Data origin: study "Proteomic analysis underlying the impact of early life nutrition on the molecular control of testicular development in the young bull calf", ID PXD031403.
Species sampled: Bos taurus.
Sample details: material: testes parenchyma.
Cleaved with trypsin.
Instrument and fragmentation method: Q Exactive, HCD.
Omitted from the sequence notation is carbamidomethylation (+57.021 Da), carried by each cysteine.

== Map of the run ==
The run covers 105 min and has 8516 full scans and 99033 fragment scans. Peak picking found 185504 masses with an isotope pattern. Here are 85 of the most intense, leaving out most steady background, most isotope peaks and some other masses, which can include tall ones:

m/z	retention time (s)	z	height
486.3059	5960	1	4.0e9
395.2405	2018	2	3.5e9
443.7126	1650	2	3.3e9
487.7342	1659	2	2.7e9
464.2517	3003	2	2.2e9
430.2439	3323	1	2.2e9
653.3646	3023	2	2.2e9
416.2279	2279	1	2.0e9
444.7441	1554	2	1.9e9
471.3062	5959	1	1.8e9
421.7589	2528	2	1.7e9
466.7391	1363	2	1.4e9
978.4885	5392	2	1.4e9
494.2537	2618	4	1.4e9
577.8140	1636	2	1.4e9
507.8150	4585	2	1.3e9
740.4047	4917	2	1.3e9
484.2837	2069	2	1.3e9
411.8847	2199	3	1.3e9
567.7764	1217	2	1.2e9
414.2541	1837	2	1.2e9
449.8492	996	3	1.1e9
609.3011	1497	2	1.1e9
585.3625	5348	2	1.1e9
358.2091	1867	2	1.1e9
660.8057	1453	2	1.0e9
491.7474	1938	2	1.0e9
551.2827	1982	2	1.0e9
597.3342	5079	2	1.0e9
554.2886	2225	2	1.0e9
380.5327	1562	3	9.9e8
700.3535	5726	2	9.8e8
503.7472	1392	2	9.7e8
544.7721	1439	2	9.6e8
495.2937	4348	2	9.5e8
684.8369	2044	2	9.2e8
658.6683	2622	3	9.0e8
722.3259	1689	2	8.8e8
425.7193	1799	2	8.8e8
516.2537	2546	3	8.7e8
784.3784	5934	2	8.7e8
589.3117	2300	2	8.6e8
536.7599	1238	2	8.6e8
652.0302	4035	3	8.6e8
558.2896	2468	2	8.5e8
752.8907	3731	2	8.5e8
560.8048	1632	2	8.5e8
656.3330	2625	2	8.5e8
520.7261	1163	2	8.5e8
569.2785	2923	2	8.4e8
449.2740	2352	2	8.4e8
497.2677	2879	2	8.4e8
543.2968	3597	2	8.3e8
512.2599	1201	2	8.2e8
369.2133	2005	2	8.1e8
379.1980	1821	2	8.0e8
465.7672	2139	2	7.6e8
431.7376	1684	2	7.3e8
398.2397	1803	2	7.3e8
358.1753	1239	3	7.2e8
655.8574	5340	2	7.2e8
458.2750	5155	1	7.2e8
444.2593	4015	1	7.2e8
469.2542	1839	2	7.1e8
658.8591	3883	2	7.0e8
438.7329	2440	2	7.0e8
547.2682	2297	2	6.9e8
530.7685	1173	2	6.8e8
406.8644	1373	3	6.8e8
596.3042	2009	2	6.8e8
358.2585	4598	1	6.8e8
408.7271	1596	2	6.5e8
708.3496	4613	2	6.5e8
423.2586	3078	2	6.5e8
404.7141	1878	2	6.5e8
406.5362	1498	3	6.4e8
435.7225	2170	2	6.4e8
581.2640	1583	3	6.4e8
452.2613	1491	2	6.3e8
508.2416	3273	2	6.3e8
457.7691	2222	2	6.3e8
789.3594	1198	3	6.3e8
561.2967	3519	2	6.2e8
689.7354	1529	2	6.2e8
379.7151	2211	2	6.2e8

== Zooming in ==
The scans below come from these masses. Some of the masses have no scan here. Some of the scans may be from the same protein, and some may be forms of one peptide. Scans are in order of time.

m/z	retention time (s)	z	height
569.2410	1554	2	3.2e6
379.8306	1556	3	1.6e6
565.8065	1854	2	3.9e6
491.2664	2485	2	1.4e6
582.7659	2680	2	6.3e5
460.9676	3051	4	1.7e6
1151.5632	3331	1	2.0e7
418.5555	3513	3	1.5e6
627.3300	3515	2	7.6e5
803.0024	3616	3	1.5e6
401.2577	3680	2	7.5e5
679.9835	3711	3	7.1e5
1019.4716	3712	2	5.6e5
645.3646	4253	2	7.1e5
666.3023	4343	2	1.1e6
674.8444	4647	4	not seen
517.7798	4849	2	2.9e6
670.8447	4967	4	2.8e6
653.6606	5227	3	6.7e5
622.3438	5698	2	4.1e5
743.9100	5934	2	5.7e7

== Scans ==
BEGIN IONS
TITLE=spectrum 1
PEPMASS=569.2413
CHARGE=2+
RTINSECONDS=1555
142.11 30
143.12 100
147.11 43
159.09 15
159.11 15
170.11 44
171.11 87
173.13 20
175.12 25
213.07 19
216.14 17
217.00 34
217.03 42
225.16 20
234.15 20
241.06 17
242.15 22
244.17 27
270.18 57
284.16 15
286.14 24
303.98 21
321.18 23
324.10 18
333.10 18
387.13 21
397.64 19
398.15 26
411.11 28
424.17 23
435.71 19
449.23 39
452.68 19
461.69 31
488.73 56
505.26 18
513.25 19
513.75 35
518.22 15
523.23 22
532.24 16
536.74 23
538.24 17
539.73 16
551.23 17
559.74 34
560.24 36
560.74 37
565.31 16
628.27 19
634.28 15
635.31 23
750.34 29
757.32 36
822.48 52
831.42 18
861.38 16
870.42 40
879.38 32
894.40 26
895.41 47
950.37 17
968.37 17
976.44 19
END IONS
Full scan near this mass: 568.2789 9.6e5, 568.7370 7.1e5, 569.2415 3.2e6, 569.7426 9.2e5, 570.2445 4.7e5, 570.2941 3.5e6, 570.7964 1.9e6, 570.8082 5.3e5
Peak labels: y1 +K 147.11; y2 +S 234.15; y3 +S 321.18; y5 +GA 449.23; y6 +W 635.31; y7 +D 750.34; y8 +E 879.38; y9 +P 976.44; y9^2+ 488.73; b3 +CPE 387.13; y2-H2O 216.14; y8-H2O 861.38; prec-H2O^2+ 559.74; W immonium 159.09; prec-H2O^2+ iso1 560.24; prec-H2O^2+ iso2 560.74
Call: CPEDWGASSK at M+1 (confidence 0.99)

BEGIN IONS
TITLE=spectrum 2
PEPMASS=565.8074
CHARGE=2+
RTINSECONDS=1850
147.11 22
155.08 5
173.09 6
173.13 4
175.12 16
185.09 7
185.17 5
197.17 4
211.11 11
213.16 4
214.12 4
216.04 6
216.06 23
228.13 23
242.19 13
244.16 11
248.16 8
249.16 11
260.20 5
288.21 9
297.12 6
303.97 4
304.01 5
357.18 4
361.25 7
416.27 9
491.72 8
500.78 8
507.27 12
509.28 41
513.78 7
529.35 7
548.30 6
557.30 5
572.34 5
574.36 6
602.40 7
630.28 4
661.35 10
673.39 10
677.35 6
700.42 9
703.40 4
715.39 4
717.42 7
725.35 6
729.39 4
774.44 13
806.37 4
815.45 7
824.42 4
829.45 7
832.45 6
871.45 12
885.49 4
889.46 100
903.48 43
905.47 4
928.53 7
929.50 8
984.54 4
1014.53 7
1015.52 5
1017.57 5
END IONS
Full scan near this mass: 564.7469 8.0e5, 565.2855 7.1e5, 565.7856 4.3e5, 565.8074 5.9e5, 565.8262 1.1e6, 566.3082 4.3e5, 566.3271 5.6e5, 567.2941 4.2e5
Peak labels: y1 +K 147.11; y2 +T 248.16; y5 +NLV 574.36; y6 +E 703.40; y7 +A 774.44; y8 +E 903.48; b2 +VQ 228.13; b3 +E 357.18; y9-NH3 1014.53; y9-H2O^2+ 507.27; b2-NH3 211.11; prec-NH3^2+ 557.30
Call: VQEAENLVTK (confidence 0.99)

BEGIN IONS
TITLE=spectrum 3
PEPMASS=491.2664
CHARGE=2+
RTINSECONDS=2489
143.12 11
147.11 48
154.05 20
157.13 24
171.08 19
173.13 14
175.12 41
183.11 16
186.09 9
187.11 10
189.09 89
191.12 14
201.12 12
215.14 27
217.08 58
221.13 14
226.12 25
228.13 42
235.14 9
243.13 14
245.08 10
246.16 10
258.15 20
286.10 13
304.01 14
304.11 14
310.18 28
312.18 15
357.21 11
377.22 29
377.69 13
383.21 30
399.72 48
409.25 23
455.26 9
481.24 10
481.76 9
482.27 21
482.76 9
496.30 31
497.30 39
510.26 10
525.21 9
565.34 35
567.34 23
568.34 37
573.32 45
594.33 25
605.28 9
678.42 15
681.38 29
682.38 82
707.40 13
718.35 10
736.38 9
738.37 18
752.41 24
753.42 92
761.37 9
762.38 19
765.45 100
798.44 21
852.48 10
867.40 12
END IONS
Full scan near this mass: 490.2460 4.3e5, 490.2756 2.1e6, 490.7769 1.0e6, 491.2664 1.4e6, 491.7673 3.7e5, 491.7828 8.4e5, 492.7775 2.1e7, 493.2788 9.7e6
Peak labels: y1 +K 147.11; y2 +Y 310.18; y3 +V 409.25; y5 +GV 565.34; y6 +L 678.42; y7 +S 765.45; b2 +SE 217.08; b3 +S 304.11; b3-H2O 286.10; a2 189.09; SLG internal 258.15; SLGV internal 357.21
Call: SESLGVVYK (confidence 0.99)

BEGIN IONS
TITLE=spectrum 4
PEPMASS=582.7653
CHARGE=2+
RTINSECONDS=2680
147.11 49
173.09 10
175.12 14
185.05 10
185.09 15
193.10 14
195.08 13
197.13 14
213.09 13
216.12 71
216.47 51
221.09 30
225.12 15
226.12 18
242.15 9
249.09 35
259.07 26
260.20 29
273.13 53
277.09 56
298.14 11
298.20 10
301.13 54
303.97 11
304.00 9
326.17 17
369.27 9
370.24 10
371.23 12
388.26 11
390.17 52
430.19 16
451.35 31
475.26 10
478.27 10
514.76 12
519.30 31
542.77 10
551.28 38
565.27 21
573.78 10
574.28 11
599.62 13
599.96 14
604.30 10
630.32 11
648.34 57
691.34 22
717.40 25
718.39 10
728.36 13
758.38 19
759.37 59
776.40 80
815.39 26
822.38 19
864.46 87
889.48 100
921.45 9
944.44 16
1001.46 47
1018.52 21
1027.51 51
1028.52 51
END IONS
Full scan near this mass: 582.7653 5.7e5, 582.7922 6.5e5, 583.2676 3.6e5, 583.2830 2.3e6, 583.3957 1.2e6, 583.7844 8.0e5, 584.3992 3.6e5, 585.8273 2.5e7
Peak labels: y1 +K 147.11; y4 +SLM 478.27; y6 +SY 728.36; y7 +S 815.39; y8 +E 944.44; y9 +G 1001.46; b2 +YG 221.09; a2 193.10
Call: YGESSYSLMK (confidence 0.90)
Likely co-fragmented peptide: M[Oxidation]ELQEMQLK, 2+, precursor 583.28. Ions: y2 260.20; b2 277.09; y3 388.26; b3 390.17; y4 519.30; y5 648.34; y6 776.40; y7 889.48; y8 1018.52

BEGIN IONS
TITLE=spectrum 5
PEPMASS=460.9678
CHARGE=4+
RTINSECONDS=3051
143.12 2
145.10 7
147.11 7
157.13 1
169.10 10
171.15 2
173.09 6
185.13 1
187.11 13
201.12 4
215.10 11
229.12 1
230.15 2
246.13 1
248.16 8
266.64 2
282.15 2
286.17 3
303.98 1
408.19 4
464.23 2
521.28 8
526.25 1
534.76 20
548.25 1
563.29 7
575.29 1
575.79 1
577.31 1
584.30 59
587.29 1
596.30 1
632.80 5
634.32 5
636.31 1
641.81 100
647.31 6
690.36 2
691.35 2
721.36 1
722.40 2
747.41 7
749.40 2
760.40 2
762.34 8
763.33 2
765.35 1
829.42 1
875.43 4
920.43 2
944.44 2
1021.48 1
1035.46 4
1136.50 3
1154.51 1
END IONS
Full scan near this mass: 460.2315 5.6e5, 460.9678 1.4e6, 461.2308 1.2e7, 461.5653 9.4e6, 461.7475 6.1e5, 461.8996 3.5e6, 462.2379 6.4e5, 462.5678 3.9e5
Peak labels: y1 +K 147.11; y4 +TTD 464.23; y5 +L 577.31; y3-H2O^2+ 173.09; y10-NH3^2+ 632.80
Call: HDLGHFM[Oxidation]LHCLTTDK (confidence 0.60)

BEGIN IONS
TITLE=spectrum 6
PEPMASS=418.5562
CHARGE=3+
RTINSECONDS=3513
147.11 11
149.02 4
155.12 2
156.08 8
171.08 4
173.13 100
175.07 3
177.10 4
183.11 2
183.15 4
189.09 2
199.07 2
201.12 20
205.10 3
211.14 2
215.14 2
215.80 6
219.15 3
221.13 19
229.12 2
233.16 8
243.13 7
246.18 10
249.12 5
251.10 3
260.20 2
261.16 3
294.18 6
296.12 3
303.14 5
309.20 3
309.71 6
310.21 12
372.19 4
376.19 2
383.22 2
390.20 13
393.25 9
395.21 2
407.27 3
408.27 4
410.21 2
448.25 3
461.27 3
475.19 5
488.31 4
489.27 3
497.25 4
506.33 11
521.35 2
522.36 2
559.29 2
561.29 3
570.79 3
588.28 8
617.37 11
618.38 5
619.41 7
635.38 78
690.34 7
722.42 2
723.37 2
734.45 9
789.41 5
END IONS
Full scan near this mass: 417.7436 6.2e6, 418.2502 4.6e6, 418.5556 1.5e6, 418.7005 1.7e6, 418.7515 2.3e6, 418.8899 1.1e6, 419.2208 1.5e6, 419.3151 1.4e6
Peak labels: y1 +K 147.11; y4 +EER 561.29; y5 +E 690.34; y6 +V 789.41; y6^2+ 395.21; y8^2+ +GF 497.25; y9^2+ +F 570.79; b2 +IF 261.16; a2 233.16
Call: IFGFVEEERK (confidence 0.90)

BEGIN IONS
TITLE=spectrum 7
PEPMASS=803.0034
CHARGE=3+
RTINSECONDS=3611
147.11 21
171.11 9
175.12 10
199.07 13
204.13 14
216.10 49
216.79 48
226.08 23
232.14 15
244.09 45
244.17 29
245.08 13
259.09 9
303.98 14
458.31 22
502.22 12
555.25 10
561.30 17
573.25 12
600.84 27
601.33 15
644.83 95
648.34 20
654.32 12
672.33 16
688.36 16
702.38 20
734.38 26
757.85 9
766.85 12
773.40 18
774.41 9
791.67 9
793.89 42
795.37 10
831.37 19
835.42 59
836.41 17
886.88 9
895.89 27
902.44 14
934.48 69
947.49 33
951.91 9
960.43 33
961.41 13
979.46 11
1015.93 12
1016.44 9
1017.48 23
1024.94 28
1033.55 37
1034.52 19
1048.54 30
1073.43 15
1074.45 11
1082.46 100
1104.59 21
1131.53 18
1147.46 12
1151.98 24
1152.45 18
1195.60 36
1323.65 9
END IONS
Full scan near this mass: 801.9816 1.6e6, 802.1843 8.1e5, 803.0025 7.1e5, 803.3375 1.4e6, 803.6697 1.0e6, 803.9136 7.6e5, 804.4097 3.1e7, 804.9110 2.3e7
Peak labels: y1 +R 175.12; y2 +G 232.14; y4 +LL 458.31; y6 +ED 702.38; y8 +EA 902.44; y9 +D 1017.48; y13^2+ 766.85; y14^2+ +E 831.37; y15^2+ +E 895.89; y16^2+ +E 960.43; y17^2+ +E 1024.94; y18^2+ +D 1082.46; b2 +NE 244.09; y13-H2O^2+ 757.85; y15-H2O^2+ 886.88; y16-NH3^2+ 951.91; y17-H2O^2+ 1015.93; y17-NH3^2+ 1016.44; y18-H2O^2+ 1073.43; b2-H2O 226.08; a2 216.10
Call: NEDEEEEEEEKDEAEDLLGR (confidence 0.99)

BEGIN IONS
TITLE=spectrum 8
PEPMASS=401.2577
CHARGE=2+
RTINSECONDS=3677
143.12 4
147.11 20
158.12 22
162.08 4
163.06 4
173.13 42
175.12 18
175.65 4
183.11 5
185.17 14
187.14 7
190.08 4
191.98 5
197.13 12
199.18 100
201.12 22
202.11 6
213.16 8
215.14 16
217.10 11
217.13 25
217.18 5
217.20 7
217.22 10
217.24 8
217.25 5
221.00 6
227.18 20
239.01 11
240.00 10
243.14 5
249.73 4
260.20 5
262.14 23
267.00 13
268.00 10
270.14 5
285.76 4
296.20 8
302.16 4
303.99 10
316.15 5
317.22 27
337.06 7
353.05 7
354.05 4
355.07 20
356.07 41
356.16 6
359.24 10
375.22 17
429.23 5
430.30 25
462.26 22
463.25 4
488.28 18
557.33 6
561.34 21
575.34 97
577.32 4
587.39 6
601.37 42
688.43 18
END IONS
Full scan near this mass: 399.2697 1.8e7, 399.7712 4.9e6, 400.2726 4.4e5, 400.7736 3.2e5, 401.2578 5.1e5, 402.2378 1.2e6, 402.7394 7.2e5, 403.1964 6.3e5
Peak labels: y1 +K 147.11; y2 +D 262.14; y3 +L 375.22; y4 +S 462.26; y5 +I 575.34; y6 +L 688.43; b2 +LL 227.18; y5-H2O 557.33; a2 199.18; SLD internal 316.15; ISLD internal 429.23
Call: LLISLDK (confidence 0.90)

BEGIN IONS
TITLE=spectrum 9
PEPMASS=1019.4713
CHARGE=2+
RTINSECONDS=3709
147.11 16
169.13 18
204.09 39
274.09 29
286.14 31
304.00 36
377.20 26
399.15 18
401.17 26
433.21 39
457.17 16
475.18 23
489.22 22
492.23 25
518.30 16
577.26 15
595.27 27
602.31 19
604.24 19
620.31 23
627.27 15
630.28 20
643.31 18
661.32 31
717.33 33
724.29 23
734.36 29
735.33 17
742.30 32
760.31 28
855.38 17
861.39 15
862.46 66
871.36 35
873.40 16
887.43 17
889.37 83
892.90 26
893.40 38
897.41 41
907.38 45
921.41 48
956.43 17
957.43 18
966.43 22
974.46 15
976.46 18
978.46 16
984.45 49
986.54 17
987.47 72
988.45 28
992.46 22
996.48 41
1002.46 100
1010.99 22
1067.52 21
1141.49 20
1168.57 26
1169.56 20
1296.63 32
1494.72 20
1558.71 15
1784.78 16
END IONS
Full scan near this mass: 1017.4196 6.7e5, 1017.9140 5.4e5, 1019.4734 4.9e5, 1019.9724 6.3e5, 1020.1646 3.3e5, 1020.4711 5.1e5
Peak labels: y1 +K 147.11; y3 +TE 377.20; y4 +D 492.23; y6 +EL 734.36; y7 +Y 897.41; y8 +V 996.48; y9 +A 1067.52; y10 +T 1168.57; y11^2+ +A 620.31; y12 +G 1296.63; y14 +DM[Oxidation] 1558.71; y16 +PE 1784.78; y16^2+ 892.90; y17^2+ +G 921.41; b6 595.27; b7 +M[Oxidation] 742.30; y6-NH3 717.33; y8-H2O 978.46; b6-H2O 577.26; b7-H2O 724.29; b8-CH4SO 735.33; a2 169.13; prec-CH4SO^2+ 987.47; GPED internal 399.15; y16^2+ iso1 893.40
Call: PVGPEDM[Oxidation]GATAVYELDTEK (confidence 0.99)

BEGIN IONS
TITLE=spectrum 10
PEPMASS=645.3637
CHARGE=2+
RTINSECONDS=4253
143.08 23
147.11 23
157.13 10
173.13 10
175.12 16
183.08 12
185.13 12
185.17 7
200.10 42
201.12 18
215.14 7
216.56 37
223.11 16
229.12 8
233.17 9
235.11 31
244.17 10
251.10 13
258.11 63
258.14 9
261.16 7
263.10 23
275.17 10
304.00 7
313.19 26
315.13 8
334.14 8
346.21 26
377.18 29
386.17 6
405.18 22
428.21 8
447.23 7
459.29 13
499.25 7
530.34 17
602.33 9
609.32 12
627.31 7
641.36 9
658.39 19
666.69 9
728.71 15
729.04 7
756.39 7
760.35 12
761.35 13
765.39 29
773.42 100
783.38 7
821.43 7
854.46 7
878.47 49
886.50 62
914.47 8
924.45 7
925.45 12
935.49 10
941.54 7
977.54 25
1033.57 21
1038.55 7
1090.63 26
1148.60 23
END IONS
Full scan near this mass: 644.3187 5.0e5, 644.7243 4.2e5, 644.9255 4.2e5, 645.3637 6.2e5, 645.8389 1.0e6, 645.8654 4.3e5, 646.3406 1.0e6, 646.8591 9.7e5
Peak labels: y1 +R 175.12; y5 602.33; y6 +Y 765.39; y7 +L 878.47; y8 +V 977.54; y9 +L 1090.63; b2 +AQ 200.10; b3 +L 313.19; b2-NH3 183.08; b8-NH3 914.47; ENA internal 315.13; ENAL internal 428.21
Call: AQLVLYENALR (confidence 0.99)

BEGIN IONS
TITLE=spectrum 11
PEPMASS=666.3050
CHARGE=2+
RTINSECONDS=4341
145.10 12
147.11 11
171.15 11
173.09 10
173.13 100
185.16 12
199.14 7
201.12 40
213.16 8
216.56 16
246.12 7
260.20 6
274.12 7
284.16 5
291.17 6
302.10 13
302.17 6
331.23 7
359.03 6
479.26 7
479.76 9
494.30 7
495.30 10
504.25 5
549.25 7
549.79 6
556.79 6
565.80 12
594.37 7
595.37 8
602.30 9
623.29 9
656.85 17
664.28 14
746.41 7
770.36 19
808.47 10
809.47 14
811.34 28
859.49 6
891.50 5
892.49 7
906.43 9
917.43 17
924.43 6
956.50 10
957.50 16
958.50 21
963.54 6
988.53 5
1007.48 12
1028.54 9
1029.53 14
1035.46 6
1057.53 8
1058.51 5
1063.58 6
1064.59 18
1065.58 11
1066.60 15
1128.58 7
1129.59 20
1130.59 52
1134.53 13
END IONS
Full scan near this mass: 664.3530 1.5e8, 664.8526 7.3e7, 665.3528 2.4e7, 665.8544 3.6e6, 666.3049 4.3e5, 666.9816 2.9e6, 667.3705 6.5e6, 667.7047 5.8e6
Peak labels: y5 623.29; y6 +F 770.36; y7 +F 917.43; b3 +GED 302.10
Call: GEDLFFNYGNR (confidence 0.90)

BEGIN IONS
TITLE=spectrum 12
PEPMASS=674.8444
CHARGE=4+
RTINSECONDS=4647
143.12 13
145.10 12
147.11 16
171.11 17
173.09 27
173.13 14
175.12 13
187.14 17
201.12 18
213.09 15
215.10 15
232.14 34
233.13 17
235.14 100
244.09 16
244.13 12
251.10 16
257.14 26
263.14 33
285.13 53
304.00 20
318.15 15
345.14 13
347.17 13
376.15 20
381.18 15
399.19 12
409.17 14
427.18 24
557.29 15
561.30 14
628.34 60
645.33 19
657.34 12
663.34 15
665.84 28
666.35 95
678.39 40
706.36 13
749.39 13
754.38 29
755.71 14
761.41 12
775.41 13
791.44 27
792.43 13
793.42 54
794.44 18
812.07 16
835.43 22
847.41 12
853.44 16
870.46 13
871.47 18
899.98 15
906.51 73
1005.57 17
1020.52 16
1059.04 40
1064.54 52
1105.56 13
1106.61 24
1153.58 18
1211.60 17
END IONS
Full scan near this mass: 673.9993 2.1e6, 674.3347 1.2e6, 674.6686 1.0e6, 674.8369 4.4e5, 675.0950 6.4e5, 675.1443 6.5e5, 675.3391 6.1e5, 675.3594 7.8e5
Peak labels: y1 +R 175.12; y2 +G 232.14; y3 +D 347.17; y5 +TL 561.30; y7 +TV 761.41; y11 1153.58; y20^2+ 1059.04; y20^3+ 706.36; y23^3+ +AVM[Oxidation] 812.07; b2 +YV 263.14; a2 235.14; AVM[Oxidation] internal 318.15
Call: YVAVM[Oxidation]PPHIGDHPLTGAYTVTLDGR (confidence 0.90)
Likely co-fragmented peptide: QDTVIDGSFIVR, 2+, precursor 675.36. Ions: b2 244.09; b3 345.14; b5 557.29; y6 678.39; y7 793.42; y8 906.51; y9 1005.57

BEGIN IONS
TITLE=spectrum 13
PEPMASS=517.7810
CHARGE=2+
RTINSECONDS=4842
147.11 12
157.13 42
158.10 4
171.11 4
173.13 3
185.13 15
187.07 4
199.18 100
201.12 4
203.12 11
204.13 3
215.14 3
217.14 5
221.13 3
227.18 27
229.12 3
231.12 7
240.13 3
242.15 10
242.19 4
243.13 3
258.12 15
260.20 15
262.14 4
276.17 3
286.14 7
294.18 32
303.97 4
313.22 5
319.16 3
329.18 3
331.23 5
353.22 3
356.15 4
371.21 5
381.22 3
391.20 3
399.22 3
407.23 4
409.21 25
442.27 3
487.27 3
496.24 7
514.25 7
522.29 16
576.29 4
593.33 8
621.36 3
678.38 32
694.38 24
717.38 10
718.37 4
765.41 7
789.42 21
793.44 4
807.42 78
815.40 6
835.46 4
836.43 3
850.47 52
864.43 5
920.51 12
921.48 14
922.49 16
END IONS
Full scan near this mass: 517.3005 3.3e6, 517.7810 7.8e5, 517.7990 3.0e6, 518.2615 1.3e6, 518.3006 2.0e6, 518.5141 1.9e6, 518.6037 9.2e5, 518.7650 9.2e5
Peak labels: y1 +K 147.11; y2 +L 260.20; y3 +A 331.23; y6 +AFE 678.38; y7 +E 807.42; y2-H2O 242.19; y3-H2O 313.22; y4-H2O 442.27; y7-H2O 789.42; a3 329.18
Call: INEAFEALK (confidence 0.90)
Likely co-fragmented peptide: ALGVTALFDK, 2+, precursor 517.80. Ions: b2 185.13; b3 242.15; y2 262.14; y3 409.21; y4 522.29; y5 593.33; y6 694.38; y7 793.44; y8 850.47

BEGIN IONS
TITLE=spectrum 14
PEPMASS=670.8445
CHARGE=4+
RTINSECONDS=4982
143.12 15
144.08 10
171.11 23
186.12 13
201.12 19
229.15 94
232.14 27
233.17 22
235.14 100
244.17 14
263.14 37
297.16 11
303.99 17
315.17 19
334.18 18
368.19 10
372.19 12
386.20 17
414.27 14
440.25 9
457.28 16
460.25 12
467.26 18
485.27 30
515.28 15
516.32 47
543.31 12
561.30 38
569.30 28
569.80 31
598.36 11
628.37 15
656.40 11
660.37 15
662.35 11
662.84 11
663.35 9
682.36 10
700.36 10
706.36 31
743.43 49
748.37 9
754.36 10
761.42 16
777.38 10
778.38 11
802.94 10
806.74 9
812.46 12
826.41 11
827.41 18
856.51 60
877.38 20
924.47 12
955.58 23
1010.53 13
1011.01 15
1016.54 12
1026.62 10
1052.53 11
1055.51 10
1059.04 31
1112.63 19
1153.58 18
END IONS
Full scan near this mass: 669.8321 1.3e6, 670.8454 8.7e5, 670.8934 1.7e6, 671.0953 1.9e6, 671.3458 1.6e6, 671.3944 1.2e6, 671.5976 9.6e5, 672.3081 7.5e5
Relative to scan 12, this peptide measures about 16.00 Da lighter. Recurring here: that scan's b2, y2, y5, y7, y11, y20^2+ and y20^3+. Moved by the same mass, divided by the ion's charge: that scan's y23^3+ to 806.74.
Peak labels: y2 +GR 232.14; y4 +LD 460.25; y5 +T 561.30; y6 +V 660.37; y7 +T 761.42; y8 +Y 924.47; y10 +GA 1052.53; y11 +T 1153.58; y13^2+ +PL 682.36; y19^2+ 1010.53; y20^2+ +P 1059.04; y20^3+ 706.36; y23^3+ +AVM 806.74; b2 +YV 263.14; b3 +A 334.18; b19^2+ 1011.01; a2 235.14; PLTGA internal 440.25
Call: YVAVMPPHIGDHPLTGAYTVTLDGR (confidence 0.99)
Likely co-fragmented peptide: LGGSAVISLEGKPL, 2+, precursor 670.89. Ions: b2 171.11; y2 229.15; b4 315.17; b5 386.20; y4 414.27; b6 485.27; y5 543.31; b7 598.36; y6 656.40; y7 743.43; y8 856.51; y9 955.58; y10 1026.62; b12 1112.63

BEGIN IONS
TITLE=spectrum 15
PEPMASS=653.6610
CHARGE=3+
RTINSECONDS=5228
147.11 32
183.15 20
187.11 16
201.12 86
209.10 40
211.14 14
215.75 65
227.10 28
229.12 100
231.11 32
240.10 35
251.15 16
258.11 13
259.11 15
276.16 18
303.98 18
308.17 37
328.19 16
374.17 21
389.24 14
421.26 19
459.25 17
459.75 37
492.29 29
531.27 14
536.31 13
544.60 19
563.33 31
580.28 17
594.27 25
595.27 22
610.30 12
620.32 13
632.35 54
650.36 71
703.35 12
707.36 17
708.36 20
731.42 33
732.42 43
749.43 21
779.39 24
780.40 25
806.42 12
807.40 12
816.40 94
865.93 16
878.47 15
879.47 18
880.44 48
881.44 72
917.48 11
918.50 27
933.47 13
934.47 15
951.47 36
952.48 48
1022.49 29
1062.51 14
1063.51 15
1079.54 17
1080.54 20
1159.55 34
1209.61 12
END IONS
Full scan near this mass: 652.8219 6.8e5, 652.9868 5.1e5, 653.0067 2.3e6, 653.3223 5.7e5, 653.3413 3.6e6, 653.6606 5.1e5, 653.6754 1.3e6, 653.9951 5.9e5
Peak labels: y7 806.42; y9 +SE 1022.49; y10 +H 1159.55; y10^2+ 580.28; y12^2+ +FV 703.35; y14^2+ +PE 816.40; y14^3+ 544.60; y15^2+ +V 865.93; b2 +DL 229.12; b3 +V 328.19; y4-H2O 531.27; y14-H2O^2+ 807.40; a2 201.12; PEF internal 374.17; PEFVH internal 610.30
Call: DLVPEFVHSEGLSCLTR (confidence 0.90)
Likely co-fragmented peptide: AHVLAASVEQATENFLEK, 3+, precursor 653.01. Ions: y1 147.11; b2 209.10; y2 276.16; b3 308.17; y3 389.24; b4 421.26; b5 492.29; y4 536.31; b6 563.33; b7 650.36; b8 749.43; y6 779.39; b9 878.47; y7 880.44; y9 1079.54

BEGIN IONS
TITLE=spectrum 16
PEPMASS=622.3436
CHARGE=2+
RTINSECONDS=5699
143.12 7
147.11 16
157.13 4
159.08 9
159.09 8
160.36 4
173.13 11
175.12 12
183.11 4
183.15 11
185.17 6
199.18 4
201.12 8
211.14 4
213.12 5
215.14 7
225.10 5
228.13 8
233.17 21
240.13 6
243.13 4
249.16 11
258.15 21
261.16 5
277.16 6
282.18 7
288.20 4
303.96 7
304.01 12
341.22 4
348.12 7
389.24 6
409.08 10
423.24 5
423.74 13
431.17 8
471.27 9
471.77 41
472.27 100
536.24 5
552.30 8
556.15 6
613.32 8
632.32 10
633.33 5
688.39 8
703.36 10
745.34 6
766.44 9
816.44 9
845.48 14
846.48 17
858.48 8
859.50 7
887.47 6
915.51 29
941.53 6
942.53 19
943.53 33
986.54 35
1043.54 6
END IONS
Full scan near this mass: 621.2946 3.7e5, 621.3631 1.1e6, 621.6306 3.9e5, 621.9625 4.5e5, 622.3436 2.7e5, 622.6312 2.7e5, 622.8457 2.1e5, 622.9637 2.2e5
Peak labels: y1 +R 175.12; y2 +L 288.20; y5 +WDV 688.39; y7 +GL 858.48; y8 +G 915.51; y9 +A 986.54; b2 +TG 159.08; b3 +V 258.15; b3-H2O 240.13; W immonium 159.09
Call: TGVAGGLWDVLR (confidence 0.99)

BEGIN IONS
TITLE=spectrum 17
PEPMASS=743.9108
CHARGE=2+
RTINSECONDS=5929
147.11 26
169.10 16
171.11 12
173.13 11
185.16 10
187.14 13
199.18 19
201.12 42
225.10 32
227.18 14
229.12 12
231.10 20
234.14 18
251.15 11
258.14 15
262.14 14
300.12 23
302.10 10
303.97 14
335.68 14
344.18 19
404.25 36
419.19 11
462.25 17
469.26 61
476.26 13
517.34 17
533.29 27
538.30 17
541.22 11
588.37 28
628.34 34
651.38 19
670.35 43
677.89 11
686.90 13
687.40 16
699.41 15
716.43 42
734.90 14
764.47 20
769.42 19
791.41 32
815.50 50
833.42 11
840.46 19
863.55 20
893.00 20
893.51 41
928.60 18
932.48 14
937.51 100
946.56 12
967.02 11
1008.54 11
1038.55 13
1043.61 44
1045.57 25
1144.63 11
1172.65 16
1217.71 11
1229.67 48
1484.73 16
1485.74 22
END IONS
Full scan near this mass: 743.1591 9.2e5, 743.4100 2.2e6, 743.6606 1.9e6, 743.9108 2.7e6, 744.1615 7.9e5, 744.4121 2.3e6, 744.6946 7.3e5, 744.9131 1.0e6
Peak labels: y1 +K 147.11; y2 +S 234.14; y4 +GL 404.25; y5 +L 517.34; y6 +A 588.37; y7 +Q 716.43; y8 +V 815.50; y10 +DL 1043.61; y11 +E 1172.65; y12 +G 1229.67; b3 +SGL 258.14; y7-NH3 699.41; b6-H2O 541.22; prec-H2O^2+ 734.90; GED internal 302.10
Call: SGLGEDLVQALGLSK (confidence 0.99)
Likely co-fragmented peptide: LLSHSLLVTLASHLPSDFTPAVHASLDK, 4+, precursor 743.16. Ions: b2 227.18; y2 262.14; y4 462.25; y5 533.29; b5 538.30; b6 651.38; y6 670.35; b7 764.47; y7 769.42; y8 840.46; y9 937.51; y10 1038.55; y14 1484.73

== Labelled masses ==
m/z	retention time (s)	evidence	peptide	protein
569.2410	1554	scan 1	CPEDWGASSK at M+1	MRC1
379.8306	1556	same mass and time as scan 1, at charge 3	CPEDWGASSK at M+1	MRC1
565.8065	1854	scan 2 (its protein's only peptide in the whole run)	VQEAENLVTK	AKAP5 (rests on one peptide)
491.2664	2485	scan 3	SESLGVVYK	RNF113A
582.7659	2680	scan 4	YGESSYSLMK	MRC1
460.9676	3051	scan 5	HDLGHFM[Oxidation]LHCLTTDK (uncertain)	BLVRB, if the peptide is right
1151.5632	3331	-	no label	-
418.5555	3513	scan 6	IFGFVEEERK	MRC1
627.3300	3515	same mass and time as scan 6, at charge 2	IFGFVEEERK	MRC1
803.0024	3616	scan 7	NEDEEEEEEEKDEAEDLLGR	SUPT16H
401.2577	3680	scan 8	LLISLDK	MRC1
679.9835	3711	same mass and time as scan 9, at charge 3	PVGPEDM[Oxidation]GATAVYELDTEK	RNF113A
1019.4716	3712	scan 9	PVGPEDM[Oxidation]GATAVYELDTEK	RNF113A
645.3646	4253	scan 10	AQLVLYENALR	FHOD1
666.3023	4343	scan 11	GEDLFFNYGNR	MRC1
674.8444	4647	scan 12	YVAVM[Oxidation]PPHIGDHPLTGAYTVTLDGR	BLVRB
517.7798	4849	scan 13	INEAFEALK	-
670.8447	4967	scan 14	YVAVMPPHIGDHPLTGAYTVTLDGR	BLVRB
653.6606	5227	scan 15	DLVPEFVHSEGLSCLTR	FHOD1
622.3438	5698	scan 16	TGVAGGLWDVLR	MRC1
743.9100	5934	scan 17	SGLGEDLVQALGLSK	FHOD1

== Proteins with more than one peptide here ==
- Scans 1, 4, 6, 8, 11 and 16: 6 peptides of Mannose receptor C-type 1 (MRC1, A0ABI0P281). These scans cover residues 112-122, 605-616, 646-655, 864-870, 958-967 and 1101-1110 of its 1455 residues.
- Scans 3 and 9: 2 peptides of E3 ubiquitin-protein ligase RNF113A (RNF113A, Q67ER4). These scans cover residues 93-101 and 108-126 of its 343 residues.
- Scans 10, 15 and 17: 3 peptides of Formin homology 2 domain containing 1 (FHOD1, G3MYQ1). These scans cover residues 151-167, 325-335 and 1153-1167 of its 1173 residues.